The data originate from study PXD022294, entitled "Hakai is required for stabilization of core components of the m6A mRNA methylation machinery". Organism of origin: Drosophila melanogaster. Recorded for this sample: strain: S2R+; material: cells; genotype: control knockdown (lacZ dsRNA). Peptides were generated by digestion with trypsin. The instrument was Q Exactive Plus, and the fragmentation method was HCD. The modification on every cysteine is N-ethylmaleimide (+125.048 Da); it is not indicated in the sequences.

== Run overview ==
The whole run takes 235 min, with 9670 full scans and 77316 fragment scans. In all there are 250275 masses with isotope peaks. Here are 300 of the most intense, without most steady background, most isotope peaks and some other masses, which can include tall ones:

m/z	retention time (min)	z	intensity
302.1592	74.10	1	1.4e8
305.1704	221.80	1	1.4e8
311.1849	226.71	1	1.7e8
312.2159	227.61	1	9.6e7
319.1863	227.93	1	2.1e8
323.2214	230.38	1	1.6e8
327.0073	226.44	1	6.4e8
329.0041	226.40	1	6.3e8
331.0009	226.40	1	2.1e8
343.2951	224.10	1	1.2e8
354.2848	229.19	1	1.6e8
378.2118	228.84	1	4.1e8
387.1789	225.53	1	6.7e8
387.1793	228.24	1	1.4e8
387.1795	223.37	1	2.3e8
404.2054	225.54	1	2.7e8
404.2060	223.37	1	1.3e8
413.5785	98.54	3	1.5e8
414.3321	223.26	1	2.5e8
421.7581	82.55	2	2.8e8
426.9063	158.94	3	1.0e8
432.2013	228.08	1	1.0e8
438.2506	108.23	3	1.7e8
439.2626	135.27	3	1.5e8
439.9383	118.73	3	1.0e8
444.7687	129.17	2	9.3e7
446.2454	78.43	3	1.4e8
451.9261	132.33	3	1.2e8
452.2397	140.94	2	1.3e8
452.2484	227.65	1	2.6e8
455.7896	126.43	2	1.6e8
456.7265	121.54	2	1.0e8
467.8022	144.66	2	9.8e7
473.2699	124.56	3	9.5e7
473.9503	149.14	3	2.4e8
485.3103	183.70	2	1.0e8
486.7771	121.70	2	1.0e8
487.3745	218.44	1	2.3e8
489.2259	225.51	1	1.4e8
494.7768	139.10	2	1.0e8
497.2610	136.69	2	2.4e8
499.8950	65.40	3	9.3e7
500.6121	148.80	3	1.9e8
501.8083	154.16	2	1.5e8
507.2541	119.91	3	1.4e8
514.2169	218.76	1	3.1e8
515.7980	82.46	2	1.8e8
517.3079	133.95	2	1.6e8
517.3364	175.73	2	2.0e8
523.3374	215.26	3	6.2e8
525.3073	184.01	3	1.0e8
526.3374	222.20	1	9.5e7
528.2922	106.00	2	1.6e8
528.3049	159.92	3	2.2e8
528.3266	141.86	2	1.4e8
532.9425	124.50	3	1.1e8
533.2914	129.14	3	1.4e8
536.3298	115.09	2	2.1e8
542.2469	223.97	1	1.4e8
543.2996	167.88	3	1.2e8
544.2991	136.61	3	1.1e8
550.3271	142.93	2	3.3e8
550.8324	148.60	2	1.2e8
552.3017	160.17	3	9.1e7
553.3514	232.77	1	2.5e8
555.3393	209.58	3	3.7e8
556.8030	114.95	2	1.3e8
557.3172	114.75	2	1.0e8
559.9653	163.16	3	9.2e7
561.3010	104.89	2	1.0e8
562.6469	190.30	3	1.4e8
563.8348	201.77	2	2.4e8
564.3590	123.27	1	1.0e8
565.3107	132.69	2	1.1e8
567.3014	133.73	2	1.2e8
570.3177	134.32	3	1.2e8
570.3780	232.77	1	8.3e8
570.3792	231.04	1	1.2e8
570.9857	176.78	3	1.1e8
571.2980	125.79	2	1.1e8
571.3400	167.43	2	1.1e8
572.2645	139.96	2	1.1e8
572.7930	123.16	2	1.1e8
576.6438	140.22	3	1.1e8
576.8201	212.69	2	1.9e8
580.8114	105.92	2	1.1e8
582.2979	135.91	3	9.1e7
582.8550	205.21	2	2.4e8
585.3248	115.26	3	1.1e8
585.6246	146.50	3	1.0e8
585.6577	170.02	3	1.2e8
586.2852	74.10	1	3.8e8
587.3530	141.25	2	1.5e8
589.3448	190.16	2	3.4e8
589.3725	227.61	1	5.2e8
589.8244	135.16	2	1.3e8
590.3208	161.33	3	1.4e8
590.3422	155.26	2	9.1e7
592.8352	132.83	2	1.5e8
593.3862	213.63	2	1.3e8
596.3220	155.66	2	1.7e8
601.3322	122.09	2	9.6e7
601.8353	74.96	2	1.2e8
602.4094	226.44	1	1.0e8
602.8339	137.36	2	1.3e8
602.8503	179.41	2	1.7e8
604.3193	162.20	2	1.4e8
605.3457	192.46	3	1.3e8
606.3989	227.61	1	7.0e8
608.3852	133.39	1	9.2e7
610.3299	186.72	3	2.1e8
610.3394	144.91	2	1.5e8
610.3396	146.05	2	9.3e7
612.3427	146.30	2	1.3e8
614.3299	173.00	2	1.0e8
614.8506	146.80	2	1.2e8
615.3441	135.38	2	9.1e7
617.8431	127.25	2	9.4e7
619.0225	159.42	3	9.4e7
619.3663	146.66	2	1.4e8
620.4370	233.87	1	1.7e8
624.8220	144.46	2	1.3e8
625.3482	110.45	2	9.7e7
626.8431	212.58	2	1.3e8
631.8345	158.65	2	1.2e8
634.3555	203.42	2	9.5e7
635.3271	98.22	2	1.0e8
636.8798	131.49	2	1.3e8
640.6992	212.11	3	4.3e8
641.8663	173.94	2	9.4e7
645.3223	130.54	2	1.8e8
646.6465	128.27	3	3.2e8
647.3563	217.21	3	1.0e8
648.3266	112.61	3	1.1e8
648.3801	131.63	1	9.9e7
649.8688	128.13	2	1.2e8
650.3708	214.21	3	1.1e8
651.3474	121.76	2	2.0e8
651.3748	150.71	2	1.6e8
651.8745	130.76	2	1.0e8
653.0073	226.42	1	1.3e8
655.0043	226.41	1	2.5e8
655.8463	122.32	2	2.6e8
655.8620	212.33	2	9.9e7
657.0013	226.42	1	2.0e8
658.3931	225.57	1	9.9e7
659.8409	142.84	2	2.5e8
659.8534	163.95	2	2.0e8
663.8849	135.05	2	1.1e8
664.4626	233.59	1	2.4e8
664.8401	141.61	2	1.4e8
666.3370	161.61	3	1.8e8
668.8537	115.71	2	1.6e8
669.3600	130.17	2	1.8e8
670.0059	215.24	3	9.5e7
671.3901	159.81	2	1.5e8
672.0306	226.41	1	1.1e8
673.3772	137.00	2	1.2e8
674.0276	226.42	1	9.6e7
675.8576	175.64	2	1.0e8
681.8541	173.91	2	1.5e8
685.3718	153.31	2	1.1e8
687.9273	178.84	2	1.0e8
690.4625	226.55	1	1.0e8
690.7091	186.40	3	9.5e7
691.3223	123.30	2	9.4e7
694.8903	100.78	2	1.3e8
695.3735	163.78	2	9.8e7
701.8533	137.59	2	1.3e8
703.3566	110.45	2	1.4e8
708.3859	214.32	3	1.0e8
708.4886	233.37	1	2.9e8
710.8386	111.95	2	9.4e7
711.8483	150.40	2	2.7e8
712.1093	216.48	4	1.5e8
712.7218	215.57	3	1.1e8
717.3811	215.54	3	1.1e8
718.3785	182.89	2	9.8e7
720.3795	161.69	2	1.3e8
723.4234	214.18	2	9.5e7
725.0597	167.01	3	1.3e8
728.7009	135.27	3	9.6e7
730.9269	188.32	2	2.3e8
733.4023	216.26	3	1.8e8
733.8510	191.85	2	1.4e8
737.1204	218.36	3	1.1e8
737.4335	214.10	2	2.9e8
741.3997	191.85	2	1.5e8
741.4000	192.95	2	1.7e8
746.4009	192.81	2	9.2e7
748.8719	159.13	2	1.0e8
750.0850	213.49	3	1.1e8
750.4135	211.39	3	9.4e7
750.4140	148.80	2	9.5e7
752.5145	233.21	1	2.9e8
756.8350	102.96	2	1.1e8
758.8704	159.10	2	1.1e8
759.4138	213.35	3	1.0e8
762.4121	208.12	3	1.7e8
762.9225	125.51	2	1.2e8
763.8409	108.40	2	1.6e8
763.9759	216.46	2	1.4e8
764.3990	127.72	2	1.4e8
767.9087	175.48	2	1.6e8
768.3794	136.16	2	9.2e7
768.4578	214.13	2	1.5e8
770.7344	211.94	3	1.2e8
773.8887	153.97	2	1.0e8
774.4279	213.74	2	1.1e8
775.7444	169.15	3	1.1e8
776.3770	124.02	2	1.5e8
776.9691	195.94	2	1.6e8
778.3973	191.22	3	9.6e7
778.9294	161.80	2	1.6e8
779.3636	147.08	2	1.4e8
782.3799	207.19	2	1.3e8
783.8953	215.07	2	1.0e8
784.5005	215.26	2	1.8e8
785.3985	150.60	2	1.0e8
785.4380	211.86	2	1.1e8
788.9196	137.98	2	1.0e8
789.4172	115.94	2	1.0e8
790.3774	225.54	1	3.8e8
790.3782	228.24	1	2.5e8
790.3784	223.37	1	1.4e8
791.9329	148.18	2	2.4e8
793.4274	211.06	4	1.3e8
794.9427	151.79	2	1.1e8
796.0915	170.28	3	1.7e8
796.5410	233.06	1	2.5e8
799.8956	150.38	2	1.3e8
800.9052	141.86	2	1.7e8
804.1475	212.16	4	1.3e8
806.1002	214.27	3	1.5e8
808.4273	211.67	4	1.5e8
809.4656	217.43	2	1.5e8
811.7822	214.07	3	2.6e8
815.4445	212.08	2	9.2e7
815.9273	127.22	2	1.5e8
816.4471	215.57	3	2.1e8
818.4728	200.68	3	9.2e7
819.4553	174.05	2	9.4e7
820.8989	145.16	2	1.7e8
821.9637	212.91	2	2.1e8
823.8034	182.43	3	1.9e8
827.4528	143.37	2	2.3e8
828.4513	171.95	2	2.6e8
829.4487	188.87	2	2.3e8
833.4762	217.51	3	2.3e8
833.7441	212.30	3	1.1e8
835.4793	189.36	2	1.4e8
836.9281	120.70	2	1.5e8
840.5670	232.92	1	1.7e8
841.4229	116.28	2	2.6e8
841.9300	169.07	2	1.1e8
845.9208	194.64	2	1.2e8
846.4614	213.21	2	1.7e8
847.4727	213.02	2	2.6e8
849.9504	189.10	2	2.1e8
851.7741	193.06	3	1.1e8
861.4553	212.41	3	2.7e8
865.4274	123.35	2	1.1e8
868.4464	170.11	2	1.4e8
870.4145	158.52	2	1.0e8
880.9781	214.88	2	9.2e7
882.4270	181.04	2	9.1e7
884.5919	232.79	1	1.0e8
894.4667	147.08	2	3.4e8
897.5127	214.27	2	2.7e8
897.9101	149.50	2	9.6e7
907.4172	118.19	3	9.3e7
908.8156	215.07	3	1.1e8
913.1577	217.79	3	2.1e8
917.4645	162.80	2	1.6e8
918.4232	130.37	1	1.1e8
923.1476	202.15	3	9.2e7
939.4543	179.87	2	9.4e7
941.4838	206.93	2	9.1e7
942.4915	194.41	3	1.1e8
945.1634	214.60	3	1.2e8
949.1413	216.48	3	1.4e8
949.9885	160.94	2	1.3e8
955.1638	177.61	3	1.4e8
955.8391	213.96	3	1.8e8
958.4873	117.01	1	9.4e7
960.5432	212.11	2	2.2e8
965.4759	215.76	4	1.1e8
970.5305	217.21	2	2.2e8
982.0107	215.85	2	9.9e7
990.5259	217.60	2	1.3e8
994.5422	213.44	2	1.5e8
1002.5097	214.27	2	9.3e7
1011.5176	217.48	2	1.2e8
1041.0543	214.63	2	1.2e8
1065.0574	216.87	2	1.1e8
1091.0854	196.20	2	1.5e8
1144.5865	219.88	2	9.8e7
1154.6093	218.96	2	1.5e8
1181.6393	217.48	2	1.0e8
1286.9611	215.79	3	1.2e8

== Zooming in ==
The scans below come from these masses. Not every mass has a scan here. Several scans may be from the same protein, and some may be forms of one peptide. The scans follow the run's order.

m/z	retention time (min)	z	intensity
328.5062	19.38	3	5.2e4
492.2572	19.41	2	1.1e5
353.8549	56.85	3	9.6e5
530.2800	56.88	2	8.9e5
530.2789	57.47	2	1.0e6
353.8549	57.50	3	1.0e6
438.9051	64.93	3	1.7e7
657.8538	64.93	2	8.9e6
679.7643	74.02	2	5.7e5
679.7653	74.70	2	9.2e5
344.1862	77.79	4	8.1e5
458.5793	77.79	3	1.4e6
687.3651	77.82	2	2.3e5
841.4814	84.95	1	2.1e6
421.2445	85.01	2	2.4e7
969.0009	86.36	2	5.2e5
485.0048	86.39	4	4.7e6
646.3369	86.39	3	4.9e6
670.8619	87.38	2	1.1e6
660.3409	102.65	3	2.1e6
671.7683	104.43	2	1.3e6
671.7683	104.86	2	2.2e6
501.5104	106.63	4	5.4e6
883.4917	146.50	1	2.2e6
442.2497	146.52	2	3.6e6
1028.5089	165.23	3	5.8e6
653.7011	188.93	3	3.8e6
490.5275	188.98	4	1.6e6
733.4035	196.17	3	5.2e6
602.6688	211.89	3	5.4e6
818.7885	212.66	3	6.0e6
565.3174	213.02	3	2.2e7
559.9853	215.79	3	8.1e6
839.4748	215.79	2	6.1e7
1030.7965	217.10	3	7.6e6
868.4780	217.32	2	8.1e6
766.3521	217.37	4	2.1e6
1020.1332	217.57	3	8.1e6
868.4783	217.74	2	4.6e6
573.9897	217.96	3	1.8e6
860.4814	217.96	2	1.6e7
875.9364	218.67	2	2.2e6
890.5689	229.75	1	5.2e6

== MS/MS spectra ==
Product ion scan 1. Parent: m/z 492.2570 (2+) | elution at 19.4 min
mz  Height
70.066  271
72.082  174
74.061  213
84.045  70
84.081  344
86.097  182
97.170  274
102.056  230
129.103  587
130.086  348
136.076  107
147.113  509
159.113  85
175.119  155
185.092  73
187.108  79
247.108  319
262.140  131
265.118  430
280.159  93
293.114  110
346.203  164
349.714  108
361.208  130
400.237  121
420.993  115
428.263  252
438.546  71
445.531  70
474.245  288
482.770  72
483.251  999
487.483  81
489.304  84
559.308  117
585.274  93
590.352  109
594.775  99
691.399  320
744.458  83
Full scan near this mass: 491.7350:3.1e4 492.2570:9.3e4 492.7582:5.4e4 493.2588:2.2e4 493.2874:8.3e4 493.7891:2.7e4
Possible identities:
1. EYTTKVDK	95%
Peak assignments: y1 (147.113), y2 (262.140), y3 (361.208), y4 (489.304), y5 (590.352), y6 (691.399), y6²⁺ (346.203), b2 (293.114), y1-H2O (129.103), y1-NH3 (130.086), a1 (102.056), a2 (265.118), p-H2O²⁺ (483.251), imm(V) (72.082), imm(T) (74.061), imm(E-H2O) (84.045), imm(K-NH3) (84.081), imm(Y) (136.076)

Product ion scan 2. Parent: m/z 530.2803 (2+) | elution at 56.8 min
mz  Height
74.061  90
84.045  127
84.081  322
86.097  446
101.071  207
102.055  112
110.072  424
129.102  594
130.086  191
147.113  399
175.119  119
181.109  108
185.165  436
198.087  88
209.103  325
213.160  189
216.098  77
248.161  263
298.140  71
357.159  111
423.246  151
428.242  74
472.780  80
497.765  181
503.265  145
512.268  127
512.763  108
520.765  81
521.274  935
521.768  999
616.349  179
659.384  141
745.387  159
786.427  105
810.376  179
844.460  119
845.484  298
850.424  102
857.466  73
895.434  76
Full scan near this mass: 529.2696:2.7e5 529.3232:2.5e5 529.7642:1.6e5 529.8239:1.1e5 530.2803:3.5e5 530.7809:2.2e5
Possible identities:
1. QSVELCKK	99%
Peak assignments: y1 (147.113), y3 (503.265), y4 (616.349), y5 (745.387), y6 (844.460), b2 (216.098), y1-H2O (129.102), y1-NH3 (130.086), b2-H2O (198.087), b3-NH3 (298.140), b7-H2O (895.434), a1 (101.071), p-H2O²⁺ (521.274), p-NH3²⁺ (521.768), CK internal (357.159), imm(E-H2O) (84.045), imm(K-NH3) (84.081), imm(L/I) (86.097), imm(E) (102.055)

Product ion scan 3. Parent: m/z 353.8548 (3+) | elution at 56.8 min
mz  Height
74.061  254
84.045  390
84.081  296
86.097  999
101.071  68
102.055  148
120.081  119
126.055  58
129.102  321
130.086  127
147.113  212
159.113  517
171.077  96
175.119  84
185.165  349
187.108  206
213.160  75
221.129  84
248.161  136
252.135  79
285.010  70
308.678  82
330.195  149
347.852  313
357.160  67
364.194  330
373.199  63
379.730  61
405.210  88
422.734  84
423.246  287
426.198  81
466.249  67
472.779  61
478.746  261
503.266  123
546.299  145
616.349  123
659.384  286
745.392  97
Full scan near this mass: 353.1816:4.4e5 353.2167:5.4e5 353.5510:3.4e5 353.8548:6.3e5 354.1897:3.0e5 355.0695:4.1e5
Same neutral mass as scan 2, at another charge and at about the same time. Recurring here: scan 2's y1, y3, y4 and y5.
Possible identities:
1. QSVELCKK	99%
Peak assignments: y1 (147.113), y1²⁺ (74.061), y3 (503.266), y3²⁺ (252.135), y4 (616.349), y4²⁺ (308.678), y5 (745.392), y5²⁺ (373.199), y6²⁺ (422.734), y7²⁺ (466.249), y1-H2O (129.102), y1-NH3 (130.086), y5-H2O²⁺ (364.194), b4-H2O (426.198), a1 (101.071), p-H2O³⁺ (347.852), SV-CO internal (159.113), SV internal (187.108), CK internal (357.160), imm(E-H2O) (84.045), imm(K-NH3) (84.081), imm(L/I) (86.097), imm(E) (102.055)

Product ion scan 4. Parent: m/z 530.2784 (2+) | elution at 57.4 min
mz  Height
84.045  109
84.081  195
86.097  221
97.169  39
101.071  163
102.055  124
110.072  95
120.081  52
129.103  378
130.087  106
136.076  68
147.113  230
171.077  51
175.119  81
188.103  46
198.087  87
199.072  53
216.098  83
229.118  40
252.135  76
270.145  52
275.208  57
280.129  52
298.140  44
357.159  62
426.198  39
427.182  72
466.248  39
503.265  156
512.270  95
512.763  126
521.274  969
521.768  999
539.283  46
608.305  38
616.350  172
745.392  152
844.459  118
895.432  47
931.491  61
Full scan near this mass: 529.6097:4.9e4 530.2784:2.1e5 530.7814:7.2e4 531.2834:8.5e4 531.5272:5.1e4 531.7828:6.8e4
The same neutral mass as scan 3, at another charge. Recurring here: that scan's y1, y3, y4, y5 and y7²⁺.
Possible identities:
1. QSVELCKK	99%
Peak assignments: y1 (147.113), y2 (275.208), y3 (503.265), y4 (616.350), y5 (745.392), y6 (844.459), y7 (931.491), y7²⁺ (466.248), b2 (216.098), y1-H2O (129.103), y1-NH3 (130.087), b2-H2O (198.087), b2-NH3 (199.072), b3-NH3 (298.140), b4-H2O (426.198), b4-NH3 (427.182), b5-H2O (539.283), b7-H2O (895.432), a1 (101.071), a2 (188.103), p-H2O²⁺ (521.274), p-NH3²⁺ (521.768), VE internal (229.118), CK internal (357.159), imm(E-H2O) (84.045), imm(K-NH3) (84.081), imm(L/I) (86.097), imm(E) (102.055)

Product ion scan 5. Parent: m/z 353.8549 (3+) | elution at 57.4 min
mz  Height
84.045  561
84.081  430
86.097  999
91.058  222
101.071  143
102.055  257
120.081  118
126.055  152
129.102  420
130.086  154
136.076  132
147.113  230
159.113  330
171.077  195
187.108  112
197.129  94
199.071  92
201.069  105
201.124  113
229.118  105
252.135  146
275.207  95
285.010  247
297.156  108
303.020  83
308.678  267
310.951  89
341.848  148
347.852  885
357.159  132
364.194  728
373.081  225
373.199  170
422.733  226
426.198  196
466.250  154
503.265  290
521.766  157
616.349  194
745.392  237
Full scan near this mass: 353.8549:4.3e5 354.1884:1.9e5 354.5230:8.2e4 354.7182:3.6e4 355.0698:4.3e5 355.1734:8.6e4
Same precursor as scan 3. The peaks in common include that scan's y3, y3²⁺, y4, y4²⁺, y5, y5²⁺, y6²⁺ and y7²⁺.
Possible identities:
1. QSVELCKK	99%
Peak assignments: y1 (147.113), y2 (275.207), y3 (503.265), y3²⁺ (252.135), y4 (616.349), y4²⁺ (308.678), y5 (745.392), y5²⁺ (373.199), y6²⁺ (422.733), y7²⁺ (466.250), y1-H2O (129.102), y1-NH3 (130.086), y5-H2O²⁺ (364.194), b2-NH3 (199.071), b3-H2O (297.156), b4-H2O (426.198), a1 (101.071), p-H2O³⁺ (347.852), SV-CO internal (159.113), SV internal (187.108), VE-CO internal (201.124), VE internal (229.118), CK internal (357.159), imm(E-H2O) (84.045), imm(K-NH3) (84.081), imm(L/I) (86.097), imm(E) (102.055)

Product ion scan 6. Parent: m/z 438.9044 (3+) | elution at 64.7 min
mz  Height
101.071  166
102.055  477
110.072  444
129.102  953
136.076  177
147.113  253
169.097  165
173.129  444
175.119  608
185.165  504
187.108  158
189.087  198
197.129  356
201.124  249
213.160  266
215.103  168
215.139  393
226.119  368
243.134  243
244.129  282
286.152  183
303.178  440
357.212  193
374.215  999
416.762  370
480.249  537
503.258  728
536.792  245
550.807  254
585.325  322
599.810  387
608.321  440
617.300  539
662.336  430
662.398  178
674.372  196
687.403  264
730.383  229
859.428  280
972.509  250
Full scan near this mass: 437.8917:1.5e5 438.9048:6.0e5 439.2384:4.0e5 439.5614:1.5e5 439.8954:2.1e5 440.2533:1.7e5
Possible identities:
1. VDKLELNEAQR	99%
Peak assignments: y1 (175.119), y2 (303.178), y3 (374.215), y4 (503.258), y5 (617.300), y6 (730.383), y7 (859.428), y8 (972.509), y9²⁺ (550.807), y10²⁺ (608.321), b2 (215.103), b5 (585.325), y2-NH3 (286.152), y10-NH3²⁺ (599.810), a2 (187.108), LE-CO internal (215.139), LE internal (243.134), DK internal (244.129), DKL internal (357.212), imm(Q) (101.071), imm(E) (102.055)

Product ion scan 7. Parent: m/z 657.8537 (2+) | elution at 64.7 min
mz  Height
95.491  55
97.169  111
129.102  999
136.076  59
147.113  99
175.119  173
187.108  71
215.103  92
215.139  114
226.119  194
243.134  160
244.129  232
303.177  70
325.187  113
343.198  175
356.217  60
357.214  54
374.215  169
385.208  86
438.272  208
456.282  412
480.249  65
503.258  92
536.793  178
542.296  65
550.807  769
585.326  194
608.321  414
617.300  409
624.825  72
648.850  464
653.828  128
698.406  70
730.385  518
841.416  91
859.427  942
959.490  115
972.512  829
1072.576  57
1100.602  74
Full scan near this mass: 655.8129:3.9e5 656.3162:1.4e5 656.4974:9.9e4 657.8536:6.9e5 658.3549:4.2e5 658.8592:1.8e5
Same neutral mass as scan 6, in a different charge state and at about the same time. The peaks in common include that scan's y3, y4, y5, y6, y7, y8, y9²⁺ and y10²⁺.
Possible identities:
1. VDKLELNEAQR	99%
Peak assignments: y1 (175.119), y2 (303.177), y3 (374.215), y4 (503.258), y5 (617.300), y6 (730.385), y7 (859.427), y8 (972.512), y9 (1100.602), y9²⁺ (550.807), y10²⁺ (608.321), b2 (215.103), b3 (343.198), b4 (456.282), b5 (585.326), b6 (698.406), y7-H2O (841.416), y9-NH3²⁺ (542.296), b3-H2O (325.187), b4-H2O (438.272), a2 (187.108), p-H2O²⁺ (648.850), LE-CO internal (215.139), LE internal (243.134), DK internal (244.129), LEL internal (356.217), DKL internal (357.214)

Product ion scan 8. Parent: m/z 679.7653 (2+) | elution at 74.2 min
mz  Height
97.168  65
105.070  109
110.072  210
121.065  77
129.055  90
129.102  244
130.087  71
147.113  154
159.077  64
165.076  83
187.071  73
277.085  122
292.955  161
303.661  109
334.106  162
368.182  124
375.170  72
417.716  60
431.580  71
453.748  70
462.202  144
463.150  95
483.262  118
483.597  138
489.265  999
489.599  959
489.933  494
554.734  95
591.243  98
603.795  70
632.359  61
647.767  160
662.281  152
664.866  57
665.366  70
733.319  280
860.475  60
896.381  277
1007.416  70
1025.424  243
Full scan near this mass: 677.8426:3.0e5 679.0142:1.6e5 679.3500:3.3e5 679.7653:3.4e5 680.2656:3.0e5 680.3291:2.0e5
Possible identities:
1. DAM[Oxidation]EYAAESCK	99%
Peak assignments: y1 (147.113), y2 (375.170), y3 (462.202), y4 (591.243), y5 (662.281), y6 (733.319), y7 (896.381), y8 (1025.424), b2 (187.071), b3 (334.106), b4 (463.150), y1-H2O (129.102), y1-NH3 (130.087), y8-H2O (1007.416), a2 (159.077), p-CH4SO²⁺ (647.767)

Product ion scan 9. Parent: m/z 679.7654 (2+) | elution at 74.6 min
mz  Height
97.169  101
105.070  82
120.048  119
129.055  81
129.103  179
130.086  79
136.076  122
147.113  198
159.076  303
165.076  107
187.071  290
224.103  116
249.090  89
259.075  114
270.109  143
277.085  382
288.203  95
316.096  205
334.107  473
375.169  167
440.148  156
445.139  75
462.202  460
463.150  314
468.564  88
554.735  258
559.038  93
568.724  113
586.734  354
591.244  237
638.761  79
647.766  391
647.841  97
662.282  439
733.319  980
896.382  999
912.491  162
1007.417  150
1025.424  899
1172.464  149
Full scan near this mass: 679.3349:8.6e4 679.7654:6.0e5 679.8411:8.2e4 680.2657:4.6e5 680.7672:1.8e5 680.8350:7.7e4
The same precursor as scan 8 and at about the same time. Shared peaks include scan 8's y1, y2, y3, y4, y5, y6, y7 and y8.
Possible identities:
1. DAM[Oxidation]EYAAESCK	99%
Peak assignments: y1 (147.113), y2 (375.169), y3 (462.202), y4 (591.244), y5 (662.282), y6 (733.319), y7 (896.382), y8 (1025.424), y9 (1172.464), y9²⁺ (586.734), b2 (187.071), b3 (334.107), b4 (463.150), y1-H2O (129.103), y1-NH3 (130.086), y8-H2O (1007.417), y9-CH4SO²⁺ (554.735), b3-CH4SO (270.109), b3-H2O (316.096), b4-H2O (445.139), a2 (159.076), p-CH4SO²⁺ (647.766), M[Oxidation]E-CO internal (249.090), M[Oxidation]E-H2O internal (259.075), M[Oxidation]E internal (277.085), M[Oxidation]EY internal (440.148), imm(Y) (136.076)

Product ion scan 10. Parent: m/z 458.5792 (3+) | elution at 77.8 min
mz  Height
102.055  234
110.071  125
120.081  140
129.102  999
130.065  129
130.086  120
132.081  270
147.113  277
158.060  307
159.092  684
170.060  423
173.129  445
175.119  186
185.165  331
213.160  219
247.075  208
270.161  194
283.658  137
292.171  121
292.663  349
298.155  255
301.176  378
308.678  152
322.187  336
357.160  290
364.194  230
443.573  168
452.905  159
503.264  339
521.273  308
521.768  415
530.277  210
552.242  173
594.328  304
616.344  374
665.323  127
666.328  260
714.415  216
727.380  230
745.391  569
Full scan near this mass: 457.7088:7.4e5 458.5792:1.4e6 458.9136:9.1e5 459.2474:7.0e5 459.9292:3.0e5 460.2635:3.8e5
Against scan 2, this peptide measures about 314.17 Da heavier. Shared peaks include scan 2's y1, y3, y4 and y5. Moved by the same mass: that scan's b2 to 530.277 (b4 here).
Possible identities:
1. WKQSVELCKK	99%
Peak assignments: y1 (147.113), y3 (503.264), y4 (616.344), y4²⁺ (308.678), y5 (745.391), y9²⁺ (594.328), b4 (530.277), y1-H2O (129.102), y1-NH3 (130.086), y5-H2O (727.380), y5-H2O²⁺ (364.194), y8-H2O²⁺ (521.273), y8-NH3²⁺ (521.768), b2-NH3 (298.155), p-NH3³⁺ (452.905), CK internal (357.160), imm(E) (102.055), imm(W) (159.092)

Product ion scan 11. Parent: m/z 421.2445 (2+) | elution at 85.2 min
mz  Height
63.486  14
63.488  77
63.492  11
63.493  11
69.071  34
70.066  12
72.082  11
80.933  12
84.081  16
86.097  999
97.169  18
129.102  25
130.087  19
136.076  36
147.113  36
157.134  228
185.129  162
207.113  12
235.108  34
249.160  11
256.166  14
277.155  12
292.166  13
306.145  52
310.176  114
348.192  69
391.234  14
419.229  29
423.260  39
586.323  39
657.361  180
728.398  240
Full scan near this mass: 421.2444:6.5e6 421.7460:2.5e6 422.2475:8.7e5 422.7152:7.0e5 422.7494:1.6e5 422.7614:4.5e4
Possible identities:
1. IAAYLYK	99%
Peak assignments: y1 (147.113), y2 (310.176), y3 (423.260), y4 (586.323), y5 (657.361), y6 (728.398), b2 (185.129), b3 (256.166), b4 (419.229), y1-H2O (129.102), y1-NH3 (130.087), y2-H2O (292.166), a2 (157.134), a4 (391.234), AY-CO internal (207.113), AY internal (235.108), YL-CO internal (249.160), YL internal (277.155), AAY internal (306.145), AYL internal (348.192), imm(K-NH3) (84.081), imm(L/I) (86.097), imm(Y) (136.076)

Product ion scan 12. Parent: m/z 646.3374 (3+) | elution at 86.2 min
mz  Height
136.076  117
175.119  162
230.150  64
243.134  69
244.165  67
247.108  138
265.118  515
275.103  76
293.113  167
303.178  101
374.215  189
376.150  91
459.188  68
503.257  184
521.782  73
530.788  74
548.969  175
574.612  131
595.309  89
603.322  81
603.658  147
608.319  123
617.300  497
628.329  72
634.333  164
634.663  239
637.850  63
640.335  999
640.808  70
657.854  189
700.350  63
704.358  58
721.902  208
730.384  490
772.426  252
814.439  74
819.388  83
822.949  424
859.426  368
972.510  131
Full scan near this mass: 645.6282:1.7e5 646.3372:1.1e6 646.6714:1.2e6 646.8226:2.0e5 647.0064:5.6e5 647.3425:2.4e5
Against scan 7, the neutral mass is about 622.30 Da heavier. Recurring here: that scan's y2, y3, y4, y5, y6, y7, y8 and y10²⁺.
Possible identities:
1. EYTTKVDKLELNEAQR	99%
Peak assignments: y1 (175.119), y2 (303.178), y3 (374.215), y4 (503.257), y5 (617.300), y6 (730.384), y7 (859.426), y8 (972.510), y10²⁺ (608.319), y11²⁺ (657.854), y12²⁺ (721.902), y13²⁺ (772.426), y14²⁺ (822.949), y14³⁺ (548.969), y15³⁺ (603.322), b2 (293.113), y14-NH3²⁺ (814.439), b2-H2O (275.103), b3-H2O (376.150), b6-H2O (704.358), b7-H2O (819.388), b9-H2O²⁺ (530.788), b10-H2O²⁺ (595.309), a2 (265.118), p-H2O³⁺ (640.335), TK internal (230.150), LE internal (243.134), imm(Y) (136.076), y15³⁺ iso1 (603.658)

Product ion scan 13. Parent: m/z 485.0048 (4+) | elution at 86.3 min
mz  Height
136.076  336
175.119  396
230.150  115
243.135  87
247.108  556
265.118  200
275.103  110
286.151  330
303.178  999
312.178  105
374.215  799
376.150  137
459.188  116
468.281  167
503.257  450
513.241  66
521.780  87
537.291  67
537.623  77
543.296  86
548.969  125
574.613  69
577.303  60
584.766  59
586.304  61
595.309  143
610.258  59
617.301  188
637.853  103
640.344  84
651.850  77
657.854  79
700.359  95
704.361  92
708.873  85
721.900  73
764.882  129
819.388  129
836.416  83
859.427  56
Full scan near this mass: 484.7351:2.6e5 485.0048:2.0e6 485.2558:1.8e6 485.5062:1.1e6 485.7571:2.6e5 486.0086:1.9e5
Same neutral mass as scan 12, at another charge and at about the same time. Shared peaks include scan 12's y2, y3, y4, y5, y7, y11²⁺, y12²⁺ and y14³⁺.
Possible identities:
1. EYTTKVDKLELNEAQR	99%
Peak assignments: y1 (175.119), y2 (303.178), y3 (374.215), y4 (503.257), y5 (617.301), y7 (859.427), y11²⁺ (657.854), y12²⁺ (721.900), y14³⁺ (548.969), y2-NH3 (286.151), b2-H2O (275.103), b3-H2O (376.150), b6-H2O (704.361), b7-H2O (819.388), b10-H2O²⁺ (595.309), b11-H2O²⁺ (651.850), b12-H2O²⁺ (708.873), a2 (265.118), TK internal (230.150), LE internal (243.135), imm(Y) (136.076)

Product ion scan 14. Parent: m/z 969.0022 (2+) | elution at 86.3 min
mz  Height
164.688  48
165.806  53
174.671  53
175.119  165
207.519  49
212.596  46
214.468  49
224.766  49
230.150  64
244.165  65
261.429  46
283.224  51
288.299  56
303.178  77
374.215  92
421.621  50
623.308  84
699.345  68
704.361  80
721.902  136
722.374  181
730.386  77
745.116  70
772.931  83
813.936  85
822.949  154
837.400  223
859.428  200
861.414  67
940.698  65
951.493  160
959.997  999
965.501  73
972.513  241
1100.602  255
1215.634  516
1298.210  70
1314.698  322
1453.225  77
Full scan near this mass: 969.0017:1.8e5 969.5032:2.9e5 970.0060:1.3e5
The same neutral mass as scan 13, in a different charge state and at about the same time. The peaks in common include that scan's y1, y2, y3, y7 and y12²⁺.
Possible identities:
1. EYTTKVDKLELNEAQR	99%
Peak assignments: y1 (175.119), y2 (303.178), y3 (374.215), y6 (730.386), y7 (859.428), y8 (972.513), y9 (1100.602), y10 (1215.634), y11 (1314.698), y12²⁺ (721.902), y14²⁺ (822.949), b5 (623.308), b6 (722.374), b7 (837.400), b8 (965.501), b6-H2O (704.361), p-H2O²⁺ (959.997), TK internal (230.150)

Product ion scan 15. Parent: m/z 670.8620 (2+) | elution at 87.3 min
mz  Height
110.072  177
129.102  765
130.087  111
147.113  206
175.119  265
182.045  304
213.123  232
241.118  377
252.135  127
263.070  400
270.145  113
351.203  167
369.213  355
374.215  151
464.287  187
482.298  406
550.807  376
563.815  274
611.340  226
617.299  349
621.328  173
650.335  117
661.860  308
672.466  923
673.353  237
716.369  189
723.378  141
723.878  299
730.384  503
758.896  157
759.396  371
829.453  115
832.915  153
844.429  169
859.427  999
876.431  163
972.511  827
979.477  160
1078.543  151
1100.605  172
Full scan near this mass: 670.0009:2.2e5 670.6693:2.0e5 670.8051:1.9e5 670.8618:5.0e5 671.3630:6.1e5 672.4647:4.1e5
Against scan 7, the neutral mass is about 26.02 Da heavier. The peaks in common include that scan's y1, y3, y5, y6, y7, y8, y9 and y9²⁺. Moved by the same mass: scan 7's b2 to 241.118, b3 to 369.213, b4 to 482.298, b5 to 611.340.
Possible identities:
1. [Delta:H(2)C(2)]-VDKLELNEAQR	55%
Peak assignments: y1 (175.119), y3 (374.215), y5 (617.299), y6 (730.384), y7 (859.427), y8 (972.511), y9 (1100.605), y9²⁺ (550.807), b2 (241.118), b3 (369.213), b4 (482.298), b5 (611.340), b3-H2O (351.203), b4-H2O (464.287), a2 (213.123), p-H2O²⁺ (661.860)

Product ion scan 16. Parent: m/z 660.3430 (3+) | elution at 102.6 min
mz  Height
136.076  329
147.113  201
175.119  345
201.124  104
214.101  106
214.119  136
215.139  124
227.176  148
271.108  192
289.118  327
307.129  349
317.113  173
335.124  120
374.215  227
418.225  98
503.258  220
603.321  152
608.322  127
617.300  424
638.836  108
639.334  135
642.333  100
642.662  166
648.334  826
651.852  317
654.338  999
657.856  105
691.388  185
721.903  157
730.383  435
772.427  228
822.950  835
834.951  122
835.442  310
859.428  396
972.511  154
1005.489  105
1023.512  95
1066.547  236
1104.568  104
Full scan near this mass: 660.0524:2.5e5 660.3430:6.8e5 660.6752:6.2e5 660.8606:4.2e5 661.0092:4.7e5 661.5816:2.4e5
Against scan 12, the neutral mass is about 42.02 Da heavier. The peaks in common include that scan's y7, y8, y10²⁺, y11²⁺, y12²⁺, y13²⁺, y14²⁺ and y15³⁺. Shifted by that mass: that scan's b2 to 335.124.
Possible identities:
1. [Acetyl]-EYTTKVDKLELNEAQR	80%
Peak assignments: y1 (175.119), y3 (374.215), y4 (503.258), y5 (617.300), y6 (730.383), y7 (859.428), y8 (972.511), y10²⁺ (608.322), y11²⁺ (657.856), y12²⁺ (721.903), y13²⁺ (772.427), y14²⁺ (822.950), y15³⁺ (603.321), b2 (335.124), b2-H2O (317.113), a2 (307.129), p-H2O³⁺ (654.338), imm(Y) (136.076)

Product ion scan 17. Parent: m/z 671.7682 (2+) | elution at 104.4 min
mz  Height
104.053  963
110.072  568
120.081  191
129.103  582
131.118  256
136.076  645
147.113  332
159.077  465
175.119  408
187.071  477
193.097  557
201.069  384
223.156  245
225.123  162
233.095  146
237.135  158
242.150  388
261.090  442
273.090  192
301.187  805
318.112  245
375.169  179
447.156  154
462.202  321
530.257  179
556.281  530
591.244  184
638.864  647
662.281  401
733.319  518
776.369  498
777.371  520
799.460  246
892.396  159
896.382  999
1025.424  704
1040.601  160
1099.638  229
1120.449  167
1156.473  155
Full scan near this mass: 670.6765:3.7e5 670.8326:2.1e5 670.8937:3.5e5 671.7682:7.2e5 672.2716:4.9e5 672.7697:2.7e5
Relative to scan 8, this peptide measures about 15.99 Da lighter. Recurring here: scan 8's y1, y2, y3, y4, y5, y6, y7 and y8. Shifted by that mass: scan 8's b3 to 318.112, b4 to 447.156.
Possible identities:
1. DAMEYAAESCK	99%
Peak assignments: y1 (147.113), y2 (375.169), y3 (462.202), y4 (591.244), y5 (662.281), y6 (733.319), y7 (896.382), y8 (1025.424), y9 (1156.473), b2 (187.071), b3 (318.112), b4 (447.156), y1-H2O (129.103), a2 (159.077), ME-CO internal (233.095), ME internal (261.090), imm(M) (104.053), imm(Y) (136.076)

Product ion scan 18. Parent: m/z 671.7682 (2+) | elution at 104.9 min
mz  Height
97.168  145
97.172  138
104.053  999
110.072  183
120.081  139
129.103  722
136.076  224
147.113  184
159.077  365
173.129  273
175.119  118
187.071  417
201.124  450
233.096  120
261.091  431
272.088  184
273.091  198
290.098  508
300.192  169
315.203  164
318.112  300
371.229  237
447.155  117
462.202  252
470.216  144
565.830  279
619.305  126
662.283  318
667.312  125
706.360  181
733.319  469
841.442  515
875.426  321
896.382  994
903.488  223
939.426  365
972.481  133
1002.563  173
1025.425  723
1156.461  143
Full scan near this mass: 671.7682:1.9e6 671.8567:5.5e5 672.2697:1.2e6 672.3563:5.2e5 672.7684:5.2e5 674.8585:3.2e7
The same precursor as scan 17. Recurring here: that scan's b4, y1, y3, y5, y6, y7, y8 and y9.
Possible identities:
1. DAMEYAAESCK	99%
Peak assignments: y1 (147.113), y3 (462.202), y5 (662.283), y6 (733.319), y7 (896.382), y8 (1025.425), y9 (1156.461), b2 (187.071), b3 (318.112), b4 (447.155), y1-H2O (129.103), a2 (159.077), ME-CO internal (233.096), ME internal (261.091), imm(M) (104.053), imm(Y) (136.076)

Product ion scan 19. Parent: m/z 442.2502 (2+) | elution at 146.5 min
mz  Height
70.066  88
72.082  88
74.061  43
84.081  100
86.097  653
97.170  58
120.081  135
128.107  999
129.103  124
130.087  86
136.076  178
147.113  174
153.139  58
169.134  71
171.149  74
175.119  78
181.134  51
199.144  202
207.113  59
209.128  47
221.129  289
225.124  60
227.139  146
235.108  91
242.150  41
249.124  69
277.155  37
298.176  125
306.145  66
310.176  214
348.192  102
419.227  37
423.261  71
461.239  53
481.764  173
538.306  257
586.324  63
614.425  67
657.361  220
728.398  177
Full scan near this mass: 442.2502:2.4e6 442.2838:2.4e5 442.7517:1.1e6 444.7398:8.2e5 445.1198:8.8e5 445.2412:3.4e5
Against scan 11, the neutral mass is about 42.01 Da heavier. The peaks in common include scan 11's y1, y2, y3, y4, y5 and y6. Shifted by that mass: that scan's b2 to 227.139, b3 to 298.176, b4 to 461.239.
Possible identities:
1. [Acetyl]-IAAYLYK	85%
Peak assignments: y1 (147.113), y2 (310.176), y3 (423.261), y4 (586.324), y5 (657.361), y6 (728.398), b2 (227.139), b3 (298.176), b4 (461.239), y1-H2O (129.103), y1-NH3 (130.087), b2-H2O (209.128), a1 (128.107), a2 (199.144), AY-CO internal (207.113), AY internal (235.108), YL internal (277.155), AAY internal (306.145), AYL internal (348.192), AAYL internal (419.227), imm(K-NH3) (84.081), imm(L/I) (86.097), imm(Y) (136.076)

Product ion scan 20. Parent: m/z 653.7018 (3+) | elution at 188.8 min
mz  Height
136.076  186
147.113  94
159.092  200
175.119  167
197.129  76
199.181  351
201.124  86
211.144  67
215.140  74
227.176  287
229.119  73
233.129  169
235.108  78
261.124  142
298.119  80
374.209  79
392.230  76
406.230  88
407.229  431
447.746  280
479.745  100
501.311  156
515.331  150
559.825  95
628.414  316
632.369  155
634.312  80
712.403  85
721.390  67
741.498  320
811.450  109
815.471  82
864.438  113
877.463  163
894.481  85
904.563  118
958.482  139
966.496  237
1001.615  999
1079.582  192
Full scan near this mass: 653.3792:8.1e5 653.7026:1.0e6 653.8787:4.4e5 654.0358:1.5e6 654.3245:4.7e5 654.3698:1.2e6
Possible identities:
1. HKIVDFAM[Oxidation]PYLIQVLR	90%
Peak assignments: y1 (175.119), y4 (515.331), y5 (628.414), y6 (741.498), y7 (904.563), y8 (1001.615), y8²⁺ (501.311), b7 (811.450), b7²⁺ (406.230), b8 (958.482), b8²⁺ (479.745), b8-CH4SO (894.481), p-CH4SO³⁺ (632.369), LI-CO internal (199.181), LI internal (227.176), PY-CO internal (233.129), PY internal (261.124), PYL internal (374.209), imm(Y) (136.076)

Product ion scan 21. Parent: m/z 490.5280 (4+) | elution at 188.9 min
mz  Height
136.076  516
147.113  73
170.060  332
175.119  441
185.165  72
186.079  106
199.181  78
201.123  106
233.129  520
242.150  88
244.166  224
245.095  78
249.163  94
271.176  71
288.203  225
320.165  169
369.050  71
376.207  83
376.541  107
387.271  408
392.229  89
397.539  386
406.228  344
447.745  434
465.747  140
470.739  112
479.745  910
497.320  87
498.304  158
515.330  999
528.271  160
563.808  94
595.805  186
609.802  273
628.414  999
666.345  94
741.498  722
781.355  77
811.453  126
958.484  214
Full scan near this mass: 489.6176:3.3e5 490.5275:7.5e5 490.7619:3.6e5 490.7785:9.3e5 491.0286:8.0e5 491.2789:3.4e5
The same neutral mass as scan 20, at another charge and at about the same time. Shared peaks include that scan's b7, b7²⁺, b8, b8²⁺, y1, y4, y5 and y6.
Possible identities:
1. HKIVDFAM[Oxidation]PYLIQVLR	99%
Peak assignments: y1 (175.119), y2 (288.203), y3 (387.271), y4 (515.330), y5 (628.414), y6 (741.498), b7 (811.453), b7²⁺ (406.228), b8 (958.484), b8²⁺ (479.745), b8³⁺ (320.165), b9²⁺ (528.271), b10²⁺ (609.802), b11²⁺ (666.345), y2-NH3 (271.176), y4-H2O (497.320), y4-NH3 (498.304), b8-H2O²⁺ (470.739), IQ internal (242.150), M[Oxidation]P internal (245.095), imm(Y) (136.076)

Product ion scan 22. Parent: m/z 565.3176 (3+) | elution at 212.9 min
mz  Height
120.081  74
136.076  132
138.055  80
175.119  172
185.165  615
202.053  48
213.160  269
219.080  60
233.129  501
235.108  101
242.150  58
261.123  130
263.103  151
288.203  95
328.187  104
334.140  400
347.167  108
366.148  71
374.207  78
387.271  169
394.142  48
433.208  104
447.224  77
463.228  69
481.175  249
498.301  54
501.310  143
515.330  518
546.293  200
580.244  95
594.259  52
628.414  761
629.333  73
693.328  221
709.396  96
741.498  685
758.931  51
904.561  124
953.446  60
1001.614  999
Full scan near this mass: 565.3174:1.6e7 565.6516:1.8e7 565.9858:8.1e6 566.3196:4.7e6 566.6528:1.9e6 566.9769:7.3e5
Against scan 21, the neutral mass is about 265.15 Da lighter. Shared peaks include that scan's y1, y2, y3, y4, y5 and y6. Moved by the same mass: that scan's b7 to 546.293 (b5 here), b8 to 693.328 (b6 here).
Possible identities:
1. IVDFAM[Oxidation]PYLIQVLR	99%
Peak assignments: y1 (175.119), y2 (288.203), y3 (387.271), y4 (515.330), y5 (628.414), y6 (741.498), y7 (904.561), y8 (1001.614), y8²⁺ (501.310), b2 (213.160), b3 (328.187), b5 (546.293), b6 (693.328), b8 (953.446), y4-NH3 (498.301), b6-CH4SO (629.333), a2 (185.165), AM[Oxidation] internal (219.080), PY-CO internal (233.129), DF-CO internal (235.108), IQ internal (242.150), PY internal (261.123), DF internal (263.103), DFA internal (334.140), FAM[Oxidation] internal (366.148), PYL internal (374.207), VDFA internal (433.208), DFAM[Oxidation] internal (481.175), imm(F) (120.081), imm(Y) (136.076)

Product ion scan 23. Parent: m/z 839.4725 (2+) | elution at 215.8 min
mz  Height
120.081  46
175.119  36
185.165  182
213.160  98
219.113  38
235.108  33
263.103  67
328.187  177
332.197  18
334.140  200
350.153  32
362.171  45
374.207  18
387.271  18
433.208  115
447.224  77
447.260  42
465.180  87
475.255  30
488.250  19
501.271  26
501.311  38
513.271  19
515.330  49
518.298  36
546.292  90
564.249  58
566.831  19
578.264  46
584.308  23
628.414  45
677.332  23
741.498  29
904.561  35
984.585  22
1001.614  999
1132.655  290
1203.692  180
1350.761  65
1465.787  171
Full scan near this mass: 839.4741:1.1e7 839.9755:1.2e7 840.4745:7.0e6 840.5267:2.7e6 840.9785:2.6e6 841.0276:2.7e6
Relative to scan 22, the neutral mass is about 16.00 Da lighter. The peaks in common include scan 22's y1, y3, y4, y5, y6, y7, y8 and y8²⁺. Moved by the same mass: scan 22's b6 to 677.332.
Possible identities:
1. IVDFAMPYLIQVLR	99%
Peak assignments: y1 (175.119), y3 (387.271), y4 (515.330), y5 (628.414), y6 (741.498), y7 (904.561), y8 (1001.614), y8²⁺ (501.311), y9 (1132.655), y9²⁺ (566.831), y10 (1203.692), y11 (1350.761), y12 (1465.787), b2 (213.160), b3 (328.187), b4 (475.255), b5 (546.292), b6 (677.332), y8-NH3 (984.585), a2 (185.165), a4 (447.260), a5 (518.298), FA internal (219.113), DF-CO internal (235.108), DF internal (263.103), DFA internal (334.140), FAM internal (350.153), VDF internal (362.171), PYL internal (374.207), VDFA internal (433.208), DFAM internal (465.180), imm(F) (120.081)

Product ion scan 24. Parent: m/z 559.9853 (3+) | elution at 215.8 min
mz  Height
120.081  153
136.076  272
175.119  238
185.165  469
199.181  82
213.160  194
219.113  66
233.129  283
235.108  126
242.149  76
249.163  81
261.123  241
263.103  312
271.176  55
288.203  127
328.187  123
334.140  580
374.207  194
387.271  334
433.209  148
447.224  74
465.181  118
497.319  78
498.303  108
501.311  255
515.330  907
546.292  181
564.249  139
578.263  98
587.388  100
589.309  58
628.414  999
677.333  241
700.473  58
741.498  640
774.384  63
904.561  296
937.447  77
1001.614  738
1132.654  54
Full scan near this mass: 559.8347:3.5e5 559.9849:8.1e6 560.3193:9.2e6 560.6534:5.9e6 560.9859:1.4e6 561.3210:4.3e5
Same neutral mass as scan 23, in a different charge state and at about the same time. The peaks in common include scan 23's y3, y4, y5, y6, y7, y8, y8²⁺ and y9.
Possible identities:
1. IVDFAMPYLIQVLR	99%
Peak assignments: y1 (175.119), y2 (288.203), y3 (387.271), y4 (515.330), y5 (628.414), y6 (741.498), y7 (904.561), y8 (1001.614), y8²⁺ (501.311), y9 (1132.654), b2 (213.160), b3 (328.187), b5 (546.292), b6 (677.333), b7 (774.384), b8 (937.447), y2-NH3 (271.176), y4-H2O (497.319), y4-NH3 (498.303), a2 (185.165), FA internal (219.113), PY-CO internal (233.129), DF-CO internal (235.108), IQ internal (242.149), PY internal (261.123), DF internal (263.103), DFA internal (334.140), PYL internal (374.207), VDFA internal (433.209), DFAM internal (465.181), imm(F) (120.081), imm(Y) (136.076)

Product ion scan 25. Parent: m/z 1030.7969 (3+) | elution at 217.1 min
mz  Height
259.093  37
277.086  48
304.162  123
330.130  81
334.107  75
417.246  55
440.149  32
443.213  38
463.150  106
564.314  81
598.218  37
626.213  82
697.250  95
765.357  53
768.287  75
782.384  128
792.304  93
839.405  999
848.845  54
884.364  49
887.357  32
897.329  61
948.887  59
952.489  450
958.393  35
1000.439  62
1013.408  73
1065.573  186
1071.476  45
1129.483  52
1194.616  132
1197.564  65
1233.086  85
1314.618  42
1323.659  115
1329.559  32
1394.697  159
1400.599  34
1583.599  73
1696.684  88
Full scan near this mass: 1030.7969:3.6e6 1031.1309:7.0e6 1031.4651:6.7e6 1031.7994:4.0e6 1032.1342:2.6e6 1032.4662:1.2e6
Possible identities:
1. DAM[Oxidation]EYAAESCKQDIAEELLGW[Dioxidation]FLER	90%
Peak assignments: y2 (304.162), y3 (417.246), y4 (564.314), y5 (782.384), y6 (839.405), y7 (952.489), y8 (1065.573), y9 (1194.616), y10 (1323.659), y11 (1394.697), y19²⁺ (1197.564), y20²⁺ (1233.086), y21²⁺ (1314.618), b3 (334.107), b4 (463.150), b5 (626.213), b6 (697.250), b7 (768.287), b8 (897.329), b13 (1583.599), b13²⁺ (792.304), b14 (1696.684), b14²⁺ (848.845), b15²⁺ (884.364), b16²⁺ (948.887), b17²⁺ (1013.408), y5-NH3 (765.357), a5 (598.218), EE internal (259.093), M[Oxidation]E internal (277.086), AEE internal (330.130), M[Oxidation]EY internal (440.149), IAEE internal (443.213)

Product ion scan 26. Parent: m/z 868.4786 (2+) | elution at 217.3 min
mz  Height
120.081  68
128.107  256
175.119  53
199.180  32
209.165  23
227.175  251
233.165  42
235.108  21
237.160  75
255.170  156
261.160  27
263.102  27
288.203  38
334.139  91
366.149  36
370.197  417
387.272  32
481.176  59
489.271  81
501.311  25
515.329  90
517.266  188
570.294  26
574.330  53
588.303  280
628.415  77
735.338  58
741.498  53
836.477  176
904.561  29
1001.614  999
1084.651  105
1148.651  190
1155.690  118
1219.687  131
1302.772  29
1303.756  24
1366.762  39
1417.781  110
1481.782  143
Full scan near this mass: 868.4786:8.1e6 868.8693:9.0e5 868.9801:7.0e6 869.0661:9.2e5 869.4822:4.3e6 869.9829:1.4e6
Compared with scan 22, this peptide measures about 42.01 Da heavier. Shared peaks include scan 22's y2, y3, y4, y5, y6, y7, y8 and y8²⁺. Moved by the same mass: scan 22's b2 to 255.170, b3 to 370.197, b5 to 588.303, b6 to 735.338.
Possible identities:
1. [Acetyl]-IVDFAM[Oxidation]PYLIQVLR	85%
Peak assignments: y1 (175.119), y2 (288.203), y3 (387.272), y4 (515.329), y5 (628.415), y6 (741.498), y7 (904.561), y8 (1001.614), y8²⁺ (501.311), y9 (1148.651), y10 (1219.687), y11 (1366.762), y12 (1481.782), b2 (255.170), b3 (370.197), b4 (517.266), b5 (588.303), b6 (735.338), y9-CH4SO (1084.651), y10-CH4SO (1155.690), y12-CH4SO (1417.781), b2-H2O (237.160), b5-H2O (570.294), a1 (128.107), a2 (227.175), a4 (489.271), p-CH4SO²⁺ (836.477), DF-CO internal (235.108), DF internal (263.102), DFA internal (334.139), FAM[Oxidation] internal (366.149), DFAM[Oxidation] internal (481.176), imm(F) (120.081)

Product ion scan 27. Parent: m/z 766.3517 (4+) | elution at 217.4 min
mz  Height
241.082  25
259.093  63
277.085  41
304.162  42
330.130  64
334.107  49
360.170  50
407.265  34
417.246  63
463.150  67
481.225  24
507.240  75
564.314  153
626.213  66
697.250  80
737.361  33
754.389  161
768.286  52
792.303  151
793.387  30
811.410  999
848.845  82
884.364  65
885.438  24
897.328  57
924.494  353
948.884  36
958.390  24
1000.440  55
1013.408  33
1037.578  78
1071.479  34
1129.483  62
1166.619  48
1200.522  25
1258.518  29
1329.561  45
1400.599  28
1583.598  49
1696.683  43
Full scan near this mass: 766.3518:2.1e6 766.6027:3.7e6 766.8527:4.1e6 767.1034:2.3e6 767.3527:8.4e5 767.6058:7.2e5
Against scan 25, this peptide measures about 27.99 Da lighter. Shared peaks include scan 25's b14, b14²⁺, b15²⁺, b16²⁺, b17²⁺, y2, y3 and y4. Shifted by that mass: that scan's y5 to 754.389, y6 to 811.410, y7 to 924.494, y8 to 1037.578, y9 to 1166.619.
Possible identities:
1. DAM[Oxidation]EYAAESCKQDIAEELLGW[Trp->Kynurenin]FLER	90%
Peak assignments: y2 (304.162), y3 (417.246), y4 (564.314), y5 (754.389), y6 (811.410), y7 (924.494), y8 (1037.578), y9 (1166.619), b3 (334.107), b4 (463.150), b5 (626.213), b6 (697.250), b7 (768.286), b8 (897.328), b13 (1583.598), b13²⁺ (792.303), b14 (1696.683), b14²⁺ (848.845), b15²⁺ (884.364), b16²⁺ (948.884), b17²⁺ (1013.408), y5-NH3 (737.361), EE-H2O internal (241.082), EE internal (259.093), M[Oxidation]E internal (277.085), AEE internal (330.130)

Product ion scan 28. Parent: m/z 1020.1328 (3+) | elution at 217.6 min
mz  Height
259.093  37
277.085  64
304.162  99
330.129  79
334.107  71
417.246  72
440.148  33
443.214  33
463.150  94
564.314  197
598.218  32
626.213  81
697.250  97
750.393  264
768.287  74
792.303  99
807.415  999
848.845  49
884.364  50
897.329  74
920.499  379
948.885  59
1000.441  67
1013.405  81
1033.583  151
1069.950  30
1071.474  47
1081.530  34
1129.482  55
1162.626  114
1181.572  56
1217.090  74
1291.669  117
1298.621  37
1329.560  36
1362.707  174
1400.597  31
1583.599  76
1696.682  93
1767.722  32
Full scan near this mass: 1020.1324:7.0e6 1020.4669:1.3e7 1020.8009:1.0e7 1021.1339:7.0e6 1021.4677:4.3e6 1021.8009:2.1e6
Relative to scan 27, the neutral mass is about 4.00 Da lighter. Recurring here: scan 27's b14, b14²⁺, b15²⁺, b16²⁺, b17²⁺, y2, y3 and y4. Shifted by that mass: scan 27's y5 to 750.393, y6 to 807.415, y7 to 920.499, y8 to 1033.583, y9 to 1162.626.
Possible identities:
1. DAM[Oxidation]EYAAESCKQDIAEELLGWFLER	99%
Peak assignments: y2 (304.162), y3 (417.246), y4 (564.314), y5 (750.393), y6 (807.415), y7 (920.499), y8 (1033.583), y9 (1162.626), y10 (1291.669), y11 (1362.707), y17²⁺ (1081.530), y19²⁺ (1181.572), y20²⁺ (1217.090), y21²⁺ (1298.621), b3 (334.107), b4 (463.150), b5 (626.213), b6 (697.250), b7 (768.287), b8 (897.329), b13 (1583.599), b13²⁺ (792.303), b14 (1696.682), b14²⁺ (848.845), b15 (1767.722), b15²⁺ (884.364), b16²⁺ (948.885), b17²⁺ (1013.405), b18²⁺ (1069.950), a5 (598.218), EE internal (259.093), M[Oxidation]E internal (277.085), AEE internal (330.129), M[Oxidation]EY internal (440.148), IAEE internal (443.214)

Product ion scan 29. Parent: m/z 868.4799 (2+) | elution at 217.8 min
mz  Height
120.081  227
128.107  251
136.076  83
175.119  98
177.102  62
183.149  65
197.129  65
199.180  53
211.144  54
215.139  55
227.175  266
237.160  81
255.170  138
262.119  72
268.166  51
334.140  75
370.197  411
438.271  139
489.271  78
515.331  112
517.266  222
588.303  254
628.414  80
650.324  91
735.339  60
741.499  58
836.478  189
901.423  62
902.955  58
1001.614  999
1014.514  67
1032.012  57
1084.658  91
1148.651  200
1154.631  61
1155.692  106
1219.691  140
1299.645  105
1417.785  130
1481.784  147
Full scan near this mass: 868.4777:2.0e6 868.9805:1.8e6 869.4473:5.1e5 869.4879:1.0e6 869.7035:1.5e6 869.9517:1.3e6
Same precursor as scan 26 and at about the same time. Shared peaks include scan 26's y1, y4, y5, y6, y8, y9, y10 and y12.
Possible identities:
1. [Acetyl]-IVDFAM[Oxidation]PYLIQVLR	85%
Peak assignments: y1 (175.119), y4 (515.331), y5 (628.414), y6 (741.499), y8 (1001.614), y9 (1148.651), y10 (1219.691), y12 (1481.784), b2 (255.170), b3 (370.197), b4 (517.266), b5 (588.303), b6 (735.339), y9-CH4SO (1084.658), y10-CH4SO (1155.692), y12-CH4SO (1417.785), b2-H2O (237.160), a1 (128.107), a2 (227.175), a4 (489.271), p-CH4SO²⁺ (836.478), DFA internal (334.140), imm(F) (120.081), imm(Y) (136.076)

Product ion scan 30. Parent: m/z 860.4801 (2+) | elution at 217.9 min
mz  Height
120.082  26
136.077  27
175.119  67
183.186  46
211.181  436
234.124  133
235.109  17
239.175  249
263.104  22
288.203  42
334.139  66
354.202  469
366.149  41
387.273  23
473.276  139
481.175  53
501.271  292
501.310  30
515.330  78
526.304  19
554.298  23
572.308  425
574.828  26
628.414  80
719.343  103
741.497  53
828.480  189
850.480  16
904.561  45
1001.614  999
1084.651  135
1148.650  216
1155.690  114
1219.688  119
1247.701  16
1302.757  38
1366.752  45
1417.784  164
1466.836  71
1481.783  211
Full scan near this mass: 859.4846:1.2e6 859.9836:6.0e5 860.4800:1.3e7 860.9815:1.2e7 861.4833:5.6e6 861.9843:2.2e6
Against scan 22, this peptide measures about 26.01 Da heavier. Recurring here: scan 22's y2, y3, y4, y5, y6, y7, y8 and y8²⁺. Moved by the same mass: that scan's b2 to 239.175, b3 to 354.202, b5 to 572.308, b6 to 719.343.
Possible identities:
1. [Delta:H(2)C(2)]-IVDFAM[Oxidation]PYLIQVLR	90%
Peak assignments: y1 (175.119), y2 (288.203), y3 (387.273), y4 (515.330), y5 (628.414), y6 (741.497), y7 (904.561), y8 (1001.614), y8²⁺ (501.310), y9 (1148.650), y9²⁺ (574.828), y10 (1219.688), y11 (1366.752), y12 (1481.783), b2 (239.175), b3 (354.202), b4 (501.271), b5 (572.308), b6 (719.343), y9-CH4SO (1084.651), y10-CH4SO (1155.690), y11-CH4SO (1302.757), y12-CH4SO (1417.784), b5-H2O (554.298), a2 (211.181), a4 (473.276), p-CH4SO²⁺ (828.480), DF-CO internal (235.109), DF internal (263.104), DFA internal (334.139), FAM[Oxidation] internal (366.149), DFAM[Oxidation] internal (481.175), imm(F) (120.082), imm(Y) (136.077)

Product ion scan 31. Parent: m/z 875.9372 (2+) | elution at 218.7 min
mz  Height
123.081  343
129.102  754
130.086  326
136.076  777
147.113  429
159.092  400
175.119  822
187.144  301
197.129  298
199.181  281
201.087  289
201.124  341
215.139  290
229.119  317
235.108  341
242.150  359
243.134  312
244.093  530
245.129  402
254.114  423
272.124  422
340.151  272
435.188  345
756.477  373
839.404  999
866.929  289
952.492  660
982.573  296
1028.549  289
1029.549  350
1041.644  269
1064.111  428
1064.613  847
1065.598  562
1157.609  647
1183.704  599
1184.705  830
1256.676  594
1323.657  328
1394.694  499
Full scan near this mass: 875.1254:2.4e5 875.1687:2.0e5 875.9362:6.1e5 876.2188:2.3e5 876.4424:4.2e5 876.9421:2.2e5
Possible identities:
1. QDIAEELLGW[Dioxidation]FLER	35%
Peak assignments: y1 (175.119), y6 (839.404), y7 (952.492), y10 (1323.657), y11 (1394.694), b2 (244.093), b3-NH3 (340.151), p-H2O²⁺ (866.929), imm(W) (159.092)

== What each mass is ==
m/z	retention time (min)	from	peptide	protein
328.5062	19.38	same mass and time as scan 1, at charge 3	EYTTKVDK	Chc
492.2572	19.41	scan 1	EYTTKVDK	Chc
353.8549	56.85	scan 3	QSVELCKK	Chc
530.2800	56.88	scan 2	QSVELCKK	Chc
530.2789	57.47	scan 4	QSVELCKK	Chc
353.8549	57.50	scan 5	QSVELCKK	Chc
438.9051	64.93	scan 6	VDKLELNEAQR	Chc
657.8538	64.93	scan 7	VDKLELNEAQR	Chc
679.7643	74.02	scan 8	DAM[Oxidation]EYAAESCK	Chc
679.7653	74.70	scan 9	DAM[Oxidation]EYAAESCK	Chc
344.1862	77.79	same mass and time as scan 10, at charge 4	WKQSVELCKK	Chc
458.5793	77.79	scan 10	WKQSVELCKK	Chc
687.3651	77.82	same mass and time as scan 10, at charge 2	WKQSVELCKK	Chc
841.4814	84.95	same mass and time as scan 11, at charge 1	IAAYLYK	Chc
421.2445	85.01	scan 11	IAAYLYK	Chc
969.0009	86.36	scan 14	EYTTKVDKLELNEAQR	Chc
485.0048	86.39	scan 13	EYTTKVDKLELNEAQR	Chc
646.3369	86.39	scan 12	EYTTKVDKLELNEAQR	Chc
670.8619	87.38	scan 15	[Delta:H(2)C(2)]-VDKLELNEAQR (uncertain)	Chc, if the peptide is right
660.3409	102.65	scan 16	[Acetyl]-EYTTKVDKLELNEAQR (uncertain)	Chc, if the peptide is right
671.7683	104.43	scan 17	DAMEYAAESCK	Chc
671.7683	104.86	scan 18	DAMEYAAESCK	Chc
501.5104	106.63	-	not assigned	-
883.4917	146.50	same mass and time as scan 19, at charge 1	[Acetyl]-IAAYLYK	Chc
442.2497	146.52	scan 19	[Acetyl]-IAAYLYK	Chc
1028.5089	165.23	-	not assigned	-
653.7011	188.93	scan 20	HKIVDFAM[Oxidation]PYLIQVLR	Chc
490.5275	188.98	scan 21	HKIVDFAM[Oxidation]PYLIQVLR	Chc
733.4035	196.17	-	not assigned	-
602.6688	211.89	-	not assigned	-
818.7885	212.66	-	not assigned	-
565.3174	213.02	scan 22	IVDFAM[Oxidation]PYLIQVLR	Chc
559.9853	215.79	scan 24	IVDFAMPYLIQVLR	Chc
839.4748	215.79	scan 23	IVDFAMPYLIQVLR	Chc
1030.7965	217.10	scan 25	DAM[Oxidation]EYAAESCKQDIAEELLGW[Dioxidation]FLER	Chc
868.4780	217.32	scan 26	[Acetyl]-IVDFAM[Oxidation]PYLIQVLR	Chc
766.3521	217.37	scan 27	DAM[Oxidation]EYAAESCKQDIAEELLGW[Trp->Kynurenin]FLER	Chc
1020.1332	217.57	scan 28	DAM[Oxidation]EYAAESCKQDIAEELLGWFLER	Chc
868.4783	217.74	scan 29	[Acetyl]-IVDFAM[Oxidation]PYLIQVLR	Chc
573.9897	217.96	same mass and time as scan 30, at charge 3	[Delta:H(2)C(2)]-IVDFAM[Oxidation]PYLIQVLR	Chc
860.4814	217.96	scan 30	[Delta:H(2)C(2)]-IVDFAM[Oxidation]PYLIQVLR	Chc
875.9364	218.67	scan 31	QDIAEELLGW[Dioxidation]FLER (only a guess)	Chc, if the peptide is right
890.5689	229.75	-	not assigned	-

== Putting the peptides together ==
- Scans 1, 2, 3, 4, 5, 6, 7, 8, 9, 10, 11, 12, 13, 14, 17, 18, 19, 20, 21, 22, 23, 24, 25, 26, 27, 28, 29 and 30: 10 peptides of Clathrin heavy chain (Chc, P29742). These scans cover residues 1511-1517, 1522-1531, 1537-1561 and 1590-1621 of its 1678 residues. Scans 15, 16 and 31 may belong here too.